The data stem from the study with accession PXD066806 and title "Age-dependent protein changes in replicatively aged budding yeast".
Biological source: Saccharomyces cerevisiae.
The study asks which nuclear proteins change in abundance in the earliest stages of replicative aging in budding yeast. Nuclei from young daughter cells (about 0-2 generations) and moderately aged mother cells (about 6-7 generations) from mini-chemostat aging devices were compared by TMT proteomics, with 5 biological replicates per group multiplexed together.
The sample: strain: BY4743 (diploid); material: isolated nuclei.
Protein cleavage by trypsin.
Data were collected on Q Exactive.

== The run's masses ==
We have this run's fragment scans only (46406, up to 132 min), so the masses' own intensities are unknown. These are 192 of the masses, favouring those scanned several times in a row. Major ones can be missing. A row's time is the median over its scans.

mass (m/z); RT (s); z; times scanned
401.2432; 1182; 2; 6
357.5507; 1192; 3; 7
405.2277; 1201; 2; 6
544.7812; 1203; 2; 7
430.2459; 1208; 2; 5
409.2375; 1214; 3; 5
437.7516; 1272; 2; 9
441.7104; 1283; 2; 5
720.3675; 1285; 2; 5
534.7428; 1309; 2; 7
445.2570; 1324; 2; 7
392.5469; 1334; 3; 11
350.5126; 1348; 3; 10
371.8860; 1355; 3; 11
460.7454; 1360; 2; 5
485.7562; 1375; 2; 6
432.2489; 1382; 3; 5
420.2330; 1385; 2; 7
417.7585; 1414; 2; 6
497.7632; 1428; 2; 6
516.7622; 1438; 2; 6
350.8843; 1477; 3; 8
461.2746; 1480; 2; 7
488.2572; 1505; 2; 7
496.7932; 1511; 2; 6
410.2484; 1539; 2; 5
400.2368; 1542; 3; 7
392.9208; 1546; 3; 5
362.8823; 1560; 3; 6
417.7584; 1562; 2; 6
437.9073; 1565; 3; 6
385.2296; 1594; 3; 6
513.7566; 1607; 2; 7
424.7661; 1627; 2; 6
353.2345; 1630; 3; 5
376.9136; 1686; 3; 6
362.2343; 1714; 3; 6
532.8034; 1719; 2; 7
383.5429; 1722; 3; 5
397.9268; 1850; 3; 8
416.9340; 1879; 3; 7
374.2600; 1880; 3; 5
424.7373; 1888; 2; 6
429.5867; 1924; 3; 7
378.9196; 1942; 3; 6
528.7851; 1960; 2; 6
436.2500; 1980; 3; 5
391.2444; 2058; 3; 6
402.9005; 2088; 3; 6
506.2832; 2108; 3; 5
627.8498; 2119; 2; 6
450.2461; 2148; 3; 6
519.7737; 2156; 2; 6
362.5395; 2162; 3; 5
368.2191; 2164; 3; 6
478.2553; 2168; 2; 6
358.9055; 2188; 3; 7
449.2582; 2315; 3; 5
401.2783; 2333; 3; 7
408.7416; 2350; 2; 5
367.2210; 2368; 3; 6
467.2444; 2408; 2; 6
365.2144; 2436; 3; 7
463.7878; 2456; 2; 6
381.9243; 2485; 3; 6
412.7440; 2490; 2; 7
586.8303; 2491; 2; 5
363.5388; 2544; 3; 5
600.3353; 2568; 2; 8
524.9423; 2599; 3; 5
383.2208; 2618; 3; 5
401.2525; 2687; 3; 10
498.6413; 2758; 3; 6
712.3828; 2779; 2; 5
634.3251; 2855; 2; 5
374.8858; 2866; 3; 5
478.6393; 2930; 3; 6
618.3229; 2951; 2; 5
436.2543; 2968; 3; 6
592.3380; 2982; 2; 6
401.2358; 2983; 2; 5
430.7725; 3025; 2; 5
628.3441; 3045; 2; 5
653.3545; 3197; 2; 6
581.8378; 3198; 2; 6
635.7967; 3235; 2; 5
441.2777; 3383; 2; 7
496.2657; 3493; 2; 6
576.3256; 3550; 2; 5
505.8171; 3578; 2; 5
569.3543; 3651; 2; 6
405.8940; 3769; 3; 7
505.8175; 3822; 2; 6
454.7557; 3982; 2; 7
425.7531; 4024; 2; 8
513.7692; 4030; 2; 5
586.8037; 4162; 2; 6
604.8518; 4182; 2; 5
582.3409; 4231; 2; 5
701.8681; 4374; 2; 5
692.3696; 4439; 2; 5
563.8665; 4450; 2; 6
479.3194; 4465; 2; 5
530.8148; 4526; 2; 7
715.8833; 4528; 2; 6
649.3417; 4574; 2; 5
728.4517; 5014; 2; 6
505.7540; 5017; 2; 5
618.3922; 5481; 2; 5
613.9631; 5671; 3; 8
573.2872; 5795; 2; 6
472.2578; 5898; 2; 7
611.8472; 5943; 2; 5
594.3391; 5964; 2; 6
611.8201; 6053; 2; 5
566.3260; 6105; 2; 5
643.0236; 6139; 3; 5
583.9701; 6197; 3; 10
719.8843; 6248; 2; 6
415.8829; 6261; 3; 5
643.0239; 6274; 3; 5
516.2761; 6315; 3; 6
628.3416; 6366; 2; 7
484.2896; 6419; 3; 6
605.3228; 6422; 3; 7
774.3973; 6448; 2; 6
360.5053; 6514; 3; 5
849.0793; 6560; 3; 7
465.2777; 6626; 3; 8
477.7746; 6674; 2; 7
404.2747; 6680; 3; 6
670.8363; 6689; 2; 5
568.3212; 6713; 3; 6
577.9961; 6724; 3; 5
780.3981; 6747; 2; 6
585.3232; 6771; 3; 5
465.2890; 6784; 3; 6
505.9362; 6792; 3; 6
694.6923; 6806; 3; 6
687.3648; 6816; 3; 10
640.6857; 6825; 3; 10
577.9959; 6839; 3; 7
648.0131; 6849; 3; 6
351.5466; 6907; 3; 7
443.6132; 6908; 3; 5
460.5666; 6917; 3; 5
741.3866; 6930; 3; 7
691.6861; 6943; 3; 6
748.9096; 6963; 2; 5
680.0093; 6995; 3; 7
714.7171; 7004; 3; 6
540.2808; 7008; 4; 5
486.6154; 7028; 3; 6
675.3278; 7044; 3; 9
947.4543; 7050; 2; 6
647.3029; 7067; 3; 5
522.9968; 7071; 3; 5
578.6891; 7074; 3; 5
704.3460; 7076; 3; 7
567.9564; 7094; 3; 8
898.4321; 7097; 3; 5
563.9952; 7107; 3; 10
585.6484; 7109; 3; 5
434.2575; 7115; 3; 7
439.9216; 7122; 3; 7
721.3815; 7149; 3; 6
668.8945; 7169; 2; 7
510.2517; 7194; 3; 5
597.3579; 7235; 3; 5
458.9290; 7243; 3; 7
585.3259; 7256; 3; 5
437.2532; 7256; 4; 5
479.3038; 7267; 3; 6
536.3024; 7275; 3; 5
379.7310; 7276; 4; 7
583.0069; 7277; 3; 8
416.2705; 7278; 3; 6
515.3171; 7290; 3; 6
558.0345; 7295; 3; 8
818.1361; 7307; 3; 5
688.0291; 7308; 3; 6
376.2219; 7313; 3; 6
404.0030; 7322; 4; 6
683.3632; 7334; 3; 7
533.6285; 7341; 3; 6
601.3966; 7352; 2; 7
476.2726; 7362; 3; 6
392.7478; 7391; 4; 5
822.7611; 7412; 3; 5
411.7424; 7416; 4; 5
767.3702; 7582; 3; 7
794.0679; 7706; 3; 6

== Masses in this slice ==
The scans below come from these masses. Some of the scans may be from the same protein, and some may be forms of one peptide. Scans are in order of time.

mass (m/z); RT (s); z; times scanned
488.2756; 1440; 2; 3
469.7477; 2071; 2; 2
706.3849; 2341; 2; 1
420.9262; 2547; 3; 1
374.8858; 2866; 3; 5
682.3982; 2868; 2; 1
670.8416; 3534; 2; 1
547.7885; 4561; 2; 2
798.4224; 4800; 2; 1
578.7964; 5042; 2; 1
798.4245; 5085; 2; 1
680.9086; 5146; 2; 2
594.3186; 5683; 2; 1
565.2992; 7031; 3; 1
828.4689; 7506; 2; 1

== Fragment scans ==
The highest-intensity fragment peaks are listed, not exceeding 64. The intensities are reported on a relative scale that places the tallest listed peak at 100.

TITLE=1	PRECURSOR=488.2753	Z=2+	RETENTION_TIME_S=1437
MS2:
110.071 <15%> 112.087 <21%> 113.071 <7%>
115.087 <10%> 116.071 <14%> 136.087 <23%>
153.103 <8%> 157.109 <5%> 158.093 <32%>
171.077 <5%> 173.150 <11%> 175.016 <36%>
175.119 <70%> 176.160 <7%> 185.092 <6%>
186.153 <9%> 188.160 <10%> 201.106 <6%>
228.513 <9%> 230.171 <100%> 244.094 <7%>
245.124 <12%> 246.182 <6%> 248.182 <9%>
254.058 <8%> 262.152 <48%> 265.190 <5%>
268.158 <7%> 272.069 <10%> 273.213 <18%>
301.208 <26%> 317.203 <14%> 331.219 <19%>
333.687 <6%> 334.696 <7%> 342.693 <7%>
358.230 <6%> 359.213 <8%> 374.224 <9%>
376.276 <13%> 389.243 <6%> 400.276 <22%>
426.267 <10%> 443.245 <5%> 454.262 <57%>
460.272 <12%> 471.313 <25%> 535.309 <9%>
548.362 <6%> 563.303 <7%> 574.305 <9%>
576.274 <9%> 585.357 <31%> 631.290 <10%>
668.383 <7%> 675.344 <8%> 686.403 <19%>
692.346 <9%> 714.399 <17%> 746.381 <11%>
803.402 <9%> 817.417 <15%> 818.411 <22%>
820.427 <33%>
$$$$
Ions assigned: 175.119 (y1); 262.152 (y2); 576.274 (y5); 675.344 (y6); 301.208 (b1); 400.276 (b2); 471.313 (b3); 585.357 (b4); 714.399 (b5); 157.109 (y1-H2O); 158.093 (y1-NH3); 245.124 (y2-NH3); 273.213 (a1); 686.403 (a5); 112.087 (immonium R-NH3); 230.171 (whole tag)
Proposed sequence: [+229.1629]-AVANESR
Assignment confidence: 0.99

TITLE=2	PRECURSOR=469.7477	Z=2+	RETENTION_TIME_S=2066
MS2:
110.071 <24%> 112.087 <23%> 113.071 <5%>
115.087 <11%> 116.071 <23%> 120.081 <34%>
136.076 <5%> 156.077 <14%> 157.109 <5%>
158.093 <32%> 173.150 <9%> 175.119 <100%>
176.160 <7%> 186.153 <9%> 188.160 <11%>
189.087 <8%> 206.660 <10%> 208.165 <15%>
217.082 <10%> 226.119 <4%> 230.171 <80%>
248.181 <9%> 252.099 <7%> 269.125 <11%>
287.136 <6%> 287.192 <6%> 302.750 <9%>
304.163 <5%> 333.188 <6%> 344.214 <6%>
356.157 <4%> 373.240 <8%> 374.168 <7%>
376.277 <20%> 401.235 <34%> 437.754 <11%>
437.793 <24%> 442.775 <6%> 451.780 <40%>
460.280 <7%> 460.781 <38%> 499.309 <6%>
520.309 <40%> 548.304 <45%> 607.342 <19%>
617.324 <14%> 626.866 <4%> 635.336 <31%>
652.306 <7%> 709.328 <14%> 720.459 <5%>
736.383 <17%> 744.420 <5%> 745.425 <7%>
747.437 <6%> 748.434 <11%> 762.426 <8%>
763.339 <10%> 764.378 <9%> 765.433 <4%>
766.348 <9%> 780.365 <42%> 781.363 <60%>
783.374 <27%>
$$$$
Ions assigned: 175.119 (y1); 304.163 (y2); 652.306 (y6); 287.192 (b1); 344.214 (b2); 401.235 (b3); 548.304 (b4); 635.336 (b5); 764.378 (b6); 157.109 (y1-H2O); 158.093 (y1-NH3); 287.136 (y2-NH3); 374.168 (y3-NH3); 617.324 (b5-H2O); 373.240 (a3); 520.309 (a4); 607.342 (a5); 736.383 (a6); 112.087 (immonium R-NH3); 120.081 (immonium F); 230.171 (whole tag)
Proposed sequence: [+229.1629]-GGGFSER
Assignment confidence: 0.98

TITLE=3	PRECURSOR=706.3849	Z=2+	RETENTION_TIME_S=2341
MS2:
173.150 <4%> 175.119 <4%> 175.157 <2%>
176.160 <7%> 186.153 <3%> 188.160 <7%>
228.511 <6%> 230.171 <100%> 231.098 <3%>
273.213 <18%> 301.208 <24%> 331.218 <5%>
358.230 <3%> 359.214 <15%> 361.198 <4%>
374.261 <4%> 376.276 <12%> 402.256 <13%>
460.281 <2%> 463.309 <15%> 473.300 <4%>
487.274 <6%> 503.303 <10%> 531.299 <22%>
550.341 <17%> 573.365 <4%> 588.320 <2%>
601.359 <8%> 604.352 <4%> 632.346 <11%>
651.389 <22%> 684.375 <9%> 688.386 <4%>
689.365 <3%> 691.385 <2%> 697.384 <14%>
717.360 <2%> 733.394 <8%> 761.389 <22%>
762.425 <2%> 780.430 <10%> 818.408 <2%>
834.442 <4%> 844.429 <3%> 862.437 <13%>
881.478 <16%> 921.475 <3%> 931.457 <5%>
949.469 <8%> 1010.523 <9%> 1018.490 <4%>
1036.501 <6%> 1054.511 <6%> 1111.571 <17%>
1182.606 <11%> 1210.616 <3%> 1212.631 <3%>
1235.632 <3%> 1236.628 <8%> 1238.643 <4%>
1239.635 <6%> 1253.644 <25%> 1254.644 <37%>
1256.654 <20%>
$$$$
Ions assigned: 376.276 (y1); 463.309 (y2); 550.341 (y3); 651.389 (y4); 780.430 (y5); 881.478 (y6); 1010.523 (y7); 1111.571 (y8); 301.208 (b1); 402.256 (b2); 531.299 (b3); 632.346 (b4); 761.389 (b5); 862.437 (b6); 949.469 (b7); 1036.501 (b8); 762.425 (y5-H2O); 844.429 (b6-H2O); 931.457 (b7-H2O); 1018.490 (b8-H2O); 273.213 (a1); 374.261 (a2); 503.303 (a3); 604.352 (a4); 733.394 (a5); 834.442 (a6); 921.475 (a7); 697.384 (parent-H2O(2+)); 231.098 (int. TE); 230.171 (whole tag)
Proposed sequence: [+229.1629]-ATETETSSK[+229.1629]
Assignment confidence: 0.99

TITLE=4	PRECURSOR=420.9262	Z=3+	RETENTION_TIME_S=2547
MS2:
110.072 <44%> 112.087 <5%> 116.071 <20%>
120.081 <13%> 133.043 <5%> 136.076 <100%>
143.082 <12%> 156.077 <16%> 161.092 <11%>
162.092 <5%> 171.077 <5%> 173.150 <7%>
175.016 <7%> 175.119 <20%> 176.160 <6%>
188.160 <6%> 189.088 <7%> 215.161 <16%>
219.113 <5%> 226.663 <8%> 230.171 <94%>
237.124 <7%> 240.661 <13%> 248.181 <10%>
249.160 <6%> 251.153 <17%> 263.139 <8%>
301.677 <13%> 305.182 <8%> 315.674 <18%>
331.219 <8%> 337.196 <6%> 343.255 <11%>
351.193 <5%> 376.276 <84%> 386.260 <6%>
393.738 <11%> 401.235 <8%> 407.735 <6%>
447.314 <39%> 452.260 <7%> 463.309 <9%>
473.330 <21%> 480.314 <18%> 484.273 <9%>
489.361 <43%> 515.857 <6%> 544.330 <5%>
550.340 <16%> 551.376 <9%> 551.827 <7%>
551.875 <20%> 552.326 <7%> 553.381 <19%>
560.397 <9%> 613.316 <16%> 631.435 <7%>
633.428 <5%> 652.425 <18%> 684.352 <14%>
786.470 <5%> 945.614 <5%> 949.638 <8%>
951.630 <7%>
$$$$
Ions assigned: 376.276 (y1); 447.314 (y2); 560.397 (y3); 631.435 (y4); 251.153 (b2(2+)); 315.674 (b3(2+)); 351.193 (b4(2+)); 407.735 (b5(2+)); 484.273 (b2-NH3); 613.316 (b3-NH3); 684.352 (b4-NH3); 112.087 (immonium R-NH3); 230.171 (whole tag)
Proposed sequence: [+229.1629]-RDEALAK[+229.1629]
Assignment confidence: 0.99

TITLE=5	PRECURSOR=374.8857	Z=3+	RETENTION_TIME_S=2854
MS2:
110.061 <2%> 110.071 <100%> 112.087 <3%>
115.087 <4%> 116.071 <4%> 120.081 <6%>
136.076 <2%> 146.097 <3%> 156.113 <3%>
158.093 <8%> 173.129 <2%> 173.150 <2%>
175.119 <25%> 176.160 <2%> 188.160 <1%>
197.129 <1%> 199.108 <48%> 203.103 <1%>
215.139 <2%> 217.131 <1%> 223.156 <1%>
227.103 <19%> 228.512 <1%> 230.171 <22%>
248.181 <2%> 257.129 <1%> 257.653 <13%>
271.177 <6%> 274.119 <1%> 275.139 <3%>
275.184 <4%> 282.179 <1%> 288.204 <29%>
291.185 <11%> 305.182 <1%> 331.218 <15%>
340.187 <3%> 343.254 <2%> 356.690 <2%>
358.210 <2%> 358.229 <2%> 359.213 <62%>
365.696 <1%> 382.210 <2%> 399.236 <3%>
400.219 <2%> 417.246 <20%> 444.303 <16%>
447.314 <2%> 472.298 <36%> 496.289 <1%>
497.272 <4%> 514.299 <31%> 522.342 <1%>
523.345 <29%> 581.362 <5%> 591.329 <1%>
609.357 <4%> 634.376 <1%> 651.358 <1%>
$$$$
Ions assigned: 175.119 (y1); 288.204 (y2); 417.246 (y3); 514.299 (y4); 257.653 (y4(2+)); 651.358 (y5); 359.213 (b1); 472.298 (b2); 609.357 (b3); 305.182 (b3(2+)); 158.093 (y1-NH3); 271.177 (y2-NH3); 399.236 (y3-H2O); 400.219 (y3-NH3); 496.289 (y4-H2O); 497.272 (y4-NH3); 331.218 (a1); 444.303 (a2); 581.362 (a3); 199.108 (int. PE-CO); 227.103 (int. PE); 340.187 (int. PEL); 110.071 (immonium H); 112.087 (immonium R-NH3); 230.171 (whole tag)
Proposed sequence: [+229.1629]-ELHPELR
Assignment confidence: 0.99

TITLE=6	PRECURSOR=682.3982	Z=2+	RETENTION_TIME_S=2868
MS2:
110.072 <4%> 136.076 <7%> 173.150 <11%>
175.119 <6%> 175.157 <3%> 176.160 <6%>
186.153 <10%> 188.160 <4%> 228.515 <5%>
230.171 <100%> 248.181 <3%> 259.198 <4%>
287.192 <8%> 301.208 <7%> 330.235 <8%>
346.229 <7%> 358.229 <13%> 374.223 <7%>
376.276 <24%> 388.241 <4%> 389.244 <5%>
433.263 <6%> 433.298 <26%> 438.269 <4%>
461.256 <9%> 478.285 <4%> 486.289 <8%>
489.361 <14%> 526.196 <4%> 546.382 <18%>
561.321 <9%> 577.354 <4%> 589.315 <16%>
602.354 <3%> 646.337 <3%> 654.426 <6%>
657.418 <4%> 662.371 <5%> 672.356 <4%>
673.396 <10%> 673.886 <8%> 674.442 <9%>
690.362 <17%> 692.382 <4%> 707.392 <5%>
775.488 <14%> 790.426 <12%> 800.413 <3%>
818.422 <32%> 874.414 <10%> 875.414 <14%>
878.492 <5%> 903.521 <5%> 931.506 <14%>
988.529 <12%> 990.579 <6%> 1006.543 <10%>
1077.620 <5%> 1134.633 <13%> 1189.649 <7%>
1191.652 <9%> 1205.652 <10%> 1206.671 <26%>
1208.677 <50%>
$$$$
Ions assigned: 376.276 (y1); 433.298 (y2); 546.382 (y3); 674.442 (y4); 775.488 (y5); 990.579 (y7); 1077.620 (y8); 287.192 (b1); 374.223 (b2); 461.256 (b3); 589.315 (b4); 690.362 (b5); 818.422 (b6); 931.506 (b7); 988.529 (b8); 657.418 (y4-NH3); 672.356 (b5-H2O); 800.413 (b6-H2O); 259.198 (a1); 346.229 (a2); 433.263 (a3); 561.321 (a4); 662.371 (a5); 790.426 (a6); 673.396 (parent-H2O(2+)); 673.886 (parent-NH3(2+)); 230.171 (whole tag)
Proposed sequence: [+229.1629]-GSSQTQLGK[+229.1629]
Assignment confidence: 0.99

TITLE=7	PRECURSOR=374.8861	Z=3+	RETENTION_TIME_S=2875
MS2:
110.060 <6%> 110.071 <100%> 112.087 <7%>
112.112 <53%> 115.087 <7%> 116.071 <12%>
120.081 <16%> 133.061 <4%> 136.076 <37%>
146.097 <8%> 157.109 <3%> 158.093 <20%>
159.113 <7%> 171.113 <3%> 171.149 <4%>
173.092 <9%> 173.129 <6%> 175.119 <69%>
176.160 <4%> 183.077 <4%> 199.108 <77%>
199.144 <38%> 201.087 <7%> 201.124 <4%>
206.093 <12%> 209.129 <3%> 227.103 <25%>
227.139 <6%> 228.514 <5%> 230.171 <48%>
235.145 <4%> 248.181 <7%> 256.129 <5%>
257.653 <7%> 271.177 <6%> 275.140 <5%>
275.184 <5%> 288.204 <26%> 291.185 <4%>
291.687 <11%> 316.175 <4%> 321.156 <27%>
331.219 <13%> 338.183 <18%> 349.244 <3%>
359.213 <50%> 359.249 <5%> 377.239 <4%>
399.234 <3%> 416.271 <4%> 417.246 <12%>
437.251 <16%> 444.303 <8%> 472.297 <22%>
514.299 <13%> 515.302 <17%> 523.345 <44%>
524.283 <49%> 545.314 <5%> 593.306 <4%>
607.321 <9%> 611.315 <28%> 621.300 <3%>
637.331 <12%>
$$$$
Same precursor as scan 5 and at about the same time. Shared peaks include scan 5's b1, b2, y1, y2, y3, y4 and y4(2+).
Ions assigned: 175.119 (y1); 288.204 (y2); 417.246 (y3); 209.129 (y3(2+)); 514.299 (y4); 257.653 (y4(2+)); 359.213 (b1); 472.297 (b2); 157.109 (y1-H2O); 158.093 (y1-NH3); 271.177 (y2-NH3); 399.234 (y3-H2O); 331.219 (a1); 444.303 (a2); 110.071 (immonium H); 112.087 (immonium R-NH3); 230.171 (whole tag)
Proposed sequence: [+229.1629]-ELHPELR
Assignment confidence: 0.98

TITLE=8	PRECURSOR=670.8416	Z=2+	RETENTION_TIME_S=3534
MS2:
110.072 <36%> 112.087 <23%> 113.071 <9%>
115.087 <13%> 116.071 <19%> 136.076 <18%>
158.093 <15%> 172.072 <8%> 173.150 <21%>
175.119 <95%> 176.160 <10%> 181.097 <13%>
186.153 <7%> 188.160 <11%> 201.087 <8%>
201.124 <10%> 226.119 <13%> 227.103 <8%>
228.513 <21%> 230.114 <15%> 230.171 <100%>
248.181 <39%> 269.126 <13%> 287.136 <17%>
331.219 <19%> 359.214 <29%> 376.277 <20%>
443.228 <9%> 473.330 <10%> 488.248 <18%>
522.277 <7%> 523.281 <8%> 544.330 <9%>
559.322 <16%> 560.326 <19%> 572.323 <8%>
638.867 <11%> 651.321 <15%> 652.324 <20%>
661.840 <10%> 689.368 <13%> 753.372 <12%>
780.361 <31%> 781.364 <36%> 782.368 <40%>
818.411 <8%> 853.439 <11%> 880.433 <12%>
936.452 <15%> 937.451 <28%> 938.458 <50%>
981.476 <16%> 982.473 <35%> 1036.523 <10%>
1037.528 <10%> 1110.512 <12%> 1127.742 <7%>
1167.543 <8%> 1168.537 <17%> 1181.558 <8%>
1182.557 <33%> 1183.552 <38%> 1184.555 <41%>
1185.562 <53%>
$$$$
Ions assigned: none made
Proposed sequence: no reliable match

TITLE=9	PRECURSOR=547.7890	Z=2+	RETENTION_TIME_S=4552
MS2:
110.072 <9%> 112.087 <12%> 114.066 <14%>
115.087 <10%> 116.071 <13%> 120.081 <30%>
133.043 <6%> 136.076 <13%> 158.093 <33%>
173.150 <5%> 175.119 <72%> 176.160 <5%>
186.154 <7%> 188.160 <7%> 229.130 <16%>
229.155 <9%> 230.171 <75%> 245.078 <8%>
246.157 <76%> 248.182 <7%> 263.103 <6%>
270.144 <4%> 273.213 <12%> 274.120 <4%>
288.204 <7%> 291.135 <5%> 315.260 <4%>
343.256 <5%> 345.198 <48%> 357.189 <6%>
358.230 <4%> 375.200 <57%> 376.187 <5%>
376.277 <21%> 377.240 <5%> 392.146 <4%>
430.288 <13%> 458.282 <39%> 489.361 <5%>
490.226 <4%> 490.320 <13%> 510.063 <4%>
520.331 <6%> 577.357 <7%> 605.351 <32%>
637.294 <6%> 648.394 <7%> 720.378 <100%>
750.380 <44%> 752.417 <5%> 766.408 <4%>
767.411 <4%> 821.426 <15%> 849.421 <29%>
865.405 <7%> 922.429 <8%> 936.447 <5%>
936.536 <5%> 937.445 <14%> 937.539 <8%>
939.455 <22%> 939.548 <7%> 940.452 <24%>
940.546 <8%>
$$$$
Ions assigned: 175.119 (y1); 246.157 (y2); 375.200 (y3); 490.226 (y4); 637.294 (y5); 750.380 (y6); 345.198 (b1); 458.282 (b2); 605.351 (b3); 720.378 (b4); 849.421 (b5); 158.093 (y1-NH3); 229.130 (y2-NH3); 357.189 (y3-H2O); 430.288 (a2); 577.357 (a3); 821.426 (a5); 245.078 (int. DE); 263.103 (int. FD); 376.187 (int. LFD); 392.146 (int. FDE); 112.087 (immonium R-NH3); 120.081 (immonium F); 230.171 (whole tag)
Proposed sequence: [+229.1629]-DLFDEAR
Assignment confidence: 0.99

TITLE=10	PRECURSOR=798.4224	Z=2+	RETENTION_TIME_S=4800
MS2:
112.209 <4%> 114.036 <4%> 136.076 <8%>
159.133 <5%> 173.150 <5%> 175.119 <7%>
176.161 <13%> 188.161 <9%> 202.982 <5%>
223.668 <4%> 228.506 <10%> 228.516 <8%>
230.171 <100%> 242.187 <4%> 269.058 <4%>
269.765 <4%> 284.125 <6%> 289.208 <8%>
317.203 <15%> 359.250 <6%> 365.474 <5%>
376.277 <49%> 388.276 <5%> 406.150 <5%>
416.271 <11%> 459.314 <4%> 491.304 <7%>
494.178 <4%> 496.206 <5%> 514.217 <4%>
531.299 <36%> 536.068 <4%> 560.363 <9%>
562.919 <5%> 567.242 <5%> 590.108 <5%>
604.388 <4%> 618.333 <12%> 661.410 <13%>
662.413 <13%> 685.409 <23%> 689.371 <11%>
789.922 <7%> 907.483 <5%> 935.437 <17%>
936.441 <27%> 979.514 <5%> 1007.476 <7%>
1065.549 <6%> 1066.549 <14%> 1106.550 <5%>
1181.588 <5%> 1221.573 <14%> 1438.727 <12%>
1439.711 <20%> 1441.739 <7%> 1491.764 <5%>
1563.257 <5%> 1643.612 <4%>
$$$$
Ions assigned: 376.277 (y1); 491.304 (y2); 661.410 (y4); 907.483 (y6); 1065.549 (y8); 317.203 (b1); 416.271 (b2); 531.299 (b3); 618.333 (b4); 689.371 (b5); 935.437 (b7); 359.250 (y1-NH3); 289.208 (a1); 388.276 (a2); 230.171 (whole tag)
Proposed sequence: [+229.1629]-SVDSAMDAVDK[+229.1629]
Assignment confidence: 0.99

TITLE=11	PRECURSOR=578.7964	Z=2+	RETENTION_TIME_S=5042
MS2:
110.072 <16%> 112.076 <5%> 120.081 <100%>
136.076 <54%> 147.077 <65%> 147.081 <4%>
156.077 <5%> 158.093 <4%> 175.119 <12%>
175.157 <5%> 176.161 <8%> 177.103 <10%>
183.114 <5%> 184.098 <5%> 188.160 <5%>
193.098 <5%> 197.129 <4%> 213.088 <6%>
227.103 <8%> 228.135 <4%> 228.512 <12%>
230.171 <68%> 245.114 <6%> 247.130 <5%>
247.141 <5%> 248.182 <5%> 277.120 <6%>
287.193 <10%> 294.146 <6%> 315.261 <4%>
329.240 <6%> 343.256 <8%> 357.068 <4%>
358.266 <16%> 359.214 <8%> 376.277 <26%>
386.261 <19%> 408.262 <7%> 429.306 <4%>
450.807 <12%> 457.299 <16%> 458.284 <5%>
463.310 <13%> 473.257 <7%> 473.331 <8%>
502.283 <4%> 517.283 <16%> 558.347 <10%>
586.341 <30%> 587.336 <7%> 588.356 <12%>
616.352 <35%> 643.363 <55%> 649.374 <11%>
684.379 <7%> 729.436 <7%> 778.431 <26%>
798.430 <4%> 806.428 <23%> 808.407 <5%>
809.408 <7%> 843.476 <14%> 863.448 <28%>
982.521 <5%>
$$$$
Ions assigned: 147.077 (y1); 294.146 (y2); 287.193 (b1); 386.261 (b2); 457.299 (b3); 586.341 (b4); 643.363 (b5); 806.428 (b6); 863.448 (b7); 277.120 (y2-NH3); 358.266 (a2); 429.306 (a3); 558.347 (a4); 778.431 (a6); 120.081 (immonium F); 136.076 (immonium Y); 230.171 (whole tag)
Proposed sequence: [+229.1629]-GVAEGYGFQ
Assignment confidence: 0.99

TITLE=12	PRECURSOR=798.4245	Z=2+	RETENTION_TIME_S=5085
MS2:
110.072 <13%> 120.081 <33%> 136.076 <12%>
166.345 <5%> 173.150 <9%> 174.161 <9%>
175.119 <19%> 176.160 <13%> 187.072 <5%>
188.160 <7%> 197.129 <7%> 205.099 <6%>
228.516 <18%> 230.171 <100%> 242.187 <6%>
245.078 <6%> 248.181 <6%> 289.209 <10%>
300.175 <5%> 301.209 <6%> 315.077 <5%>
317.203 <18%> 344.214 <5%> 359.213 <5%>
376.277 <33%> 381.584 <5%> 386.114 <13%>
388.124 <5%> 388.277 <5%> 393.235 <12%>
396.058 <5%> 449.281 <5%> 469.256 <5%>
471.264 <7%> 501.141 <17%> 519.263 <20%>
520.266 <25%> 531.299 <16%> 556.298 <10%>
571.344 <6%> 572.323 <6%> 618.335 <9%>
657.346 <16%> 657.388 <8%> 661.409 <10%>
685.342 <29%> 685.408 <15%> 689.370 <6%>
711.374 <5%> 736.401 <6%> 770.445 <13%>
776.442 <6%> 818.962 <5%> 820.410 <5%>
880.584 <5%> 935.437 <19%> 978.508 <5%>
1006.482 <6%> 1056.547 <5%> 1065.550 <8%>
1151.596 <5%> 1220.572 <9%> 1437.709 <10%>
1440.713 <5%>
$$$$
Same precursor as scan 10, but 5 min later. The peaks in common include scan 10's b1, b3, b4, b5, b7, y1, y4 and y8.
Ions assigned: 376.277 (y1); 661.409 (y4); 776.442 (y5); 978.508 (y7); 1065.550 (y8); 317.203 (b1); 531.299 (b3); 618.335 (b4); 689.370 (b5); 820.410 (b6); 935.437 (b7); 1006.482 (b8); 1220.572 (b10); 289.209 (a1); 388.277 (a2); 230.171 (whole tag)
Proposed sequence: [+229.1629]-SVDSAMDAVDK[+229.1629]
Assignment confidence: 0.99

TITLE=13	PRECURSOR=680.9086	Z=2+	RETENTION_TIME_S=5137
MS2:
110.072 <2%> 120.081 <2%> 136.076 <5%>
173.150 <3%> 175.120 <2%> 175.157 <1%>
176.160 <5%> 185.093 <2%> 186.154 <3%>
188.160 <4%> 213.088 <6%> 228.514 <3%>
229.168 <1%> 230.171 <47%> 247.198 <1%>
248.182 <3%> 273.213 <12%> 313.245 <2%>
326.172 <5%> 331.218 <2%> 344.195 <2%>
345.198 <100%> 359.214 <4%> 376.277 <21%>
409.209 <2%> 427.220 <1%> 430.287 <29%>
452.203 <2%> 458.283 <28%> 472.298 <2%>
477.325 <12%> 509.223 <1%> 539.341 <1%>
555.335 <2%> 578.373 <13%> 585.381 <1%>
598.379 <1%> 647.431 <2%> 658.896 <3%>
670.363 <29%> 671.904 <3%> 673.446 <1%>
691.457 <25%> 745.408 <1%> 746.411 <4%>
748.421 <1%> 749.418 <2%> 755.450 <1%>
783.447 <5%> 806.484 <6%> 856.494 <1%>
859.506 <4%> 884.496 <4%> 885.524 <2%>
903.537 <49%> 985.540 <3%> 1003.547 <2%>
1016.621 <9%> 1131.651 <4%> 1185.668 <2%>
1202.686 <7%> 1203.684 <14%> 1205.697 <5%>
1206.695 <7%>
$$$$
Ions assigned: 376.277 (y1); 477.325 (y2); 578.373 (y3); 691.457 (y4); 806.484 (y5); 903.537 (y6); 1016.621 (y7); 345.198 (b1); 458.283 (b2); 555.335 (b3); 670.363 (b4); 783.447 (b5); 884.496 (b6); 985.540 (b7); 673.446 (y4-H2O); 885.524 (y6-H2O); 430.287 (a2); 755.450 (a5); 671.904 (parent-H2O(2+)); 185.093 (int. PD-CO); 213.088 (int. PD); 326.172 (int. IPD); 427.220 (int. PDLT); 230.171 (whole tag)
Proposed sequence: [+229.1629]-DIPDLTTK[+229.1629]
Assignment confidence: 0.99

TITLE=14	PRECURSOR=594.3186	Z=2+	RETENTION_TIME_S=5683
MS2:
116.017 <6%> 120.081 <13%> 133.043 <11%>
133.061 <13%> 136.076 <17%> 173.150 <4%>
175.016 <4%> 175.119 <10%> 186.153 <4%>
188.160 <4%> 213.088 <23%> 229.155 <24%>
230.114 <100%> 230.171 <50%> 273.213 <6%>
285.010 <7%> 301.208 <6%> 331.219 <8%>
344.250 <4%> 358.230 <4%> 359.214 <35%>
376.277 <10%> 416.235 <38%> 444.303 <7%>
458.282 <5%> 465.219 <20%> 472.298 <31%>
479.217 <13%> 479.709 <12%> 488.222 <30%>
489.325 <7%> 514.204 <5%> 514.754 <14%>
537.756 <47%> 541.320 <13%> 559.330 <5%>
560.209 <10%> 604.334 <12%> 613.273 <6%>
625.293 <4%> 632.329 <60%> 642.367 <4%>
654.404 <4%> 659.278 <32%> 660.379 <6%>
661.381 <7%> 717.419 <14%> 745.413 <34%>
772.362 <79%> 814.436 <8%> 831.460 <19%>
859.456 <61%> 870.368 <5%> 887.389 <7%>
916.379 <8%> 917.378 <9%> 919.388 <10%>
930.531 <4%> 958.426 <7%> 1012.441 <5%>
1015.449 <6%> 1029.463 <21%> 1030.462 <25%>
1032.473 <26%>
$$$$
Ions assigned: 133.061 (y1); 230.114 (y2); 359.214 (b1); 472.298 (b2); 632.329 (b3); 745.413 (b4); 859.456 (b5); 213.088 (y2-NH3); 331.219 (a1); 444.303 (a2); 604.334 (a3); 717.419 (a4); 831.460 (a5); 133.043 (immonium C(cam)); 230.171 (whole tag)
Proposed sequence: [+229.1629]-EIC[+57.0215]LNVPN
Assignment confidence: 0.99

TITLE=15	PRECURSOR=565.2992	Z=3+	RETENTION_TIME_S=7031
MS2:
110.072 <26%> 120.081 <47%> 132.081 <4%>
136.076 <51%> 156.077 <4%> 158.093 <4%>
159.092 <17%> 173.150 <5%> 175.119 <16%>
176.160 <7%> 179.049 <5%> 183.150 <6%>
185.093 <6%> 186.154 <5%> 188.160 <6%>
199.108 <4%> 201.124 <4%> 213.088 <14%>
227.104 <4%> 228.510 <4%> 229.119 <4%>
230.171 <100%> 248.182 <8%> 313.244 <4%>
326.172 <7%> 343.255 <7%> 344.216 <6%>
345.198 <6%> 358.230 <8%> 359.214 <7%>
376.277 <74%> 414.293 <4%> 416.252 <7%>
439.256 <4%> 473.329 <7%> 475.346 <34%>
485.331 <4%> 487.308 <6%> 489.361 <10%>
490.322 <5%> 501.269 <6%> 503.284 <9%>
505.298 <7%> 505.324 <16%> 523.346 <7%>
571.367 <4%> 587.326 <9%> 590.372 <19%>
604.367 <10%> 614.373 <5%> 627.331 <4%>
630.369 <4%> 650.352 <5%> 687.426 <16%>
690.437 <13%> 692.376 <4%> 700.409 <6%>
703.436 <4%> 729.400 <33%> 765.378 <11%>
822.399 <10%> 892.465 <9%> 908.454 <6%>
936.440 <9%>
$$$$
Ions assigned: 376.277 (y1); 475.346 (y2); 590.372 (y3); 687.426 (y4); 344.216 (y4(2+)); 416.252 (b1); 503.284 (b2); 650.352 (b3); 765.378 (b4); 822.399 (b5); 936.440 (b6); 908.454 (a6); 120.081 (immonium F); 159.092 (immonium W); 230.171 (whole tag)
Proposed sequence: [+229.1629]-WSFDGNAPDVK[+229.1629]
Assignment confidence: 0.99

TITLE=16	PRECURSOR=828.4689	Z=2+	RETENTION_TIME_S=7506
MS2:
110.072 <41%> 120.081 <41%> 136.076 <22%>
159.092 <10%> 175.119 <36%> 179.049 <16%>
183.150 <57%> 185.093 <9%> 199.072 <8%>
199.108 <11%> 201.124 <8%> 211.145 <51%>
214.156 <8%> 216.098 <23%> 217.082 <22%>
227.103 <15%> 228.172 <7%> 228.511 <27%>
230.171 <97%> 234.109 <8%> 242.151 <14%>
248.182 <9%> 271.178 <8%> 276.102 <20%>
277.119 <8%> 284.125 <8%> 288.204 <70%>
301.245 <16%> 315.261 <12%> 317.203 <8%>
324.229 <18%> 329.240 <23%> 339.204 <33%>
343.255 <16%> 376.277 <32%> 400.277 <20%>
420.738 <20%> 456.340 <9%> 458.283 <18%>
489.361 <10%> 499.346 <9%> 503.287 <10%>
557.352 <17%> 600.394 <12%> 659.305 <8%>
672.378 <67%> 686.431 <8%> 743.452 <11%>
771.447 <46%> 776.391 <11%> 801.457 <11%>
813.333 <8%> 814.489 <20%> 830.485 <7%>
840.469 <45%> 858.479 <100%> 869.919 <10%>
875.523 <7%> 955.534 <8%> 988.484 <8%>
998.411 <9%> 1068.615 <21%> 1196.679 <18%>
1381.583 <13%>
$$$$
Ions assigned: 234.109 (y2); 343.255 (b1); 458.283 (b2); 557.352 (b3); 672.378 (b4); 771.447 (b5); 858.479 (b6); 955.534 (b7); 1068.615 (b8); 1196.679 (b9); 216.098 (y2-H2O); 217.082 (y2-NH3); 840.469 (b6-H2O); 315.261 (a1); 743.452 (a5); 830.485 (a6); 339.204 (int. PLQ); 230.171 (whole tag)
Proposed sequence: [+229.1629]-LDVDVSPLQIIQS
Assignment confidence: 0.99

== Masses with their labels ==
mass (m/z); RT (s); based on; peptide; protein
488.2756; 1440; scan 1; [+229.1629]-AVANESR; RIX7
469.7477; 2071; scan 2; [+229.1629]-GGGFSER; YKR070W
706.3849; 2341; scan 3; [+229.1629]-ATETETSSK[+229.1629]; CAM1
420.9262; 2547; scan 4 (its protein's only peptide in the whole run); [+229.1629]-RDEALAK[+229.1629]; SRP1 (rests on one peptide)
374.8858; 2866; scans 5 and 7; [+229.1629]-ELHPELR; ERG9
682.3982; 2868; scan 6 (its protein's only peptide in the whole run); [+229.1629]-GSSQTQLGK[+229.1629]; RNQ1 (rests on one peptide)
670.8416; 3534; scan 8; not assigned; -
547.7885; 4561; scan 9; [+229.1629]-DLFDEAR; RIX7
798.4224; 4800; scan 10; [+229.1629]-SVDSAMDAVDK[+229.1629]; CAM1
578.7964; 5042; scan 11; [+229.1629]-GVAEGYGFQ; YKR070W
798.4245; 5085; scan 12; [+229.1629]-SVDSAMDAVDK[+229.1629]; CAM1
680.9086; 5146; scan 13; [+229.1629]-DIPDLTTK[+229.1629]; YKR070W
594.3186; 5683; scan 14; [+229.1629]-EIC[+57.0215]LNVPN; RIX7
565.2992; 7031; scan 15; [+229.1629]-WSFDGNAPDVK[+229.1629]; ERG9
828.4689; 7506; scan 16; [+229.1629]-LDVDVSPLQIIQS; YKR070W

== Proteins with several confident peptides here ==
- Scans 1, 9 and 14: 3 peptides of Ribosome biogenesis ATPase RIX7 (RIX7, Q07844). These scans cover residues 289-295, 372-379 and 586-592 of its 837 residues.
- Scans 2, 11, 13 and 16: 4 peptides of Mitochondrial hydrolase YKR070W (YKR070W, P36151). These scans cover residues 54-60, 70-82, 106-114 and 146-153 of its 352 residues.
- Scans 3, 10 and 12: 2 peptides of Elongation factor 1-gamma 1 (CAM1, P29547). These scans cover residues 128-138 and 244-252 of its 415 residues.
- Scans 5, 7 and 15: 2 peptides of Squalene synthase ERG9 (ERG9, P29704). These scans cover residues 59-65 and 108-118 of its 444 residues.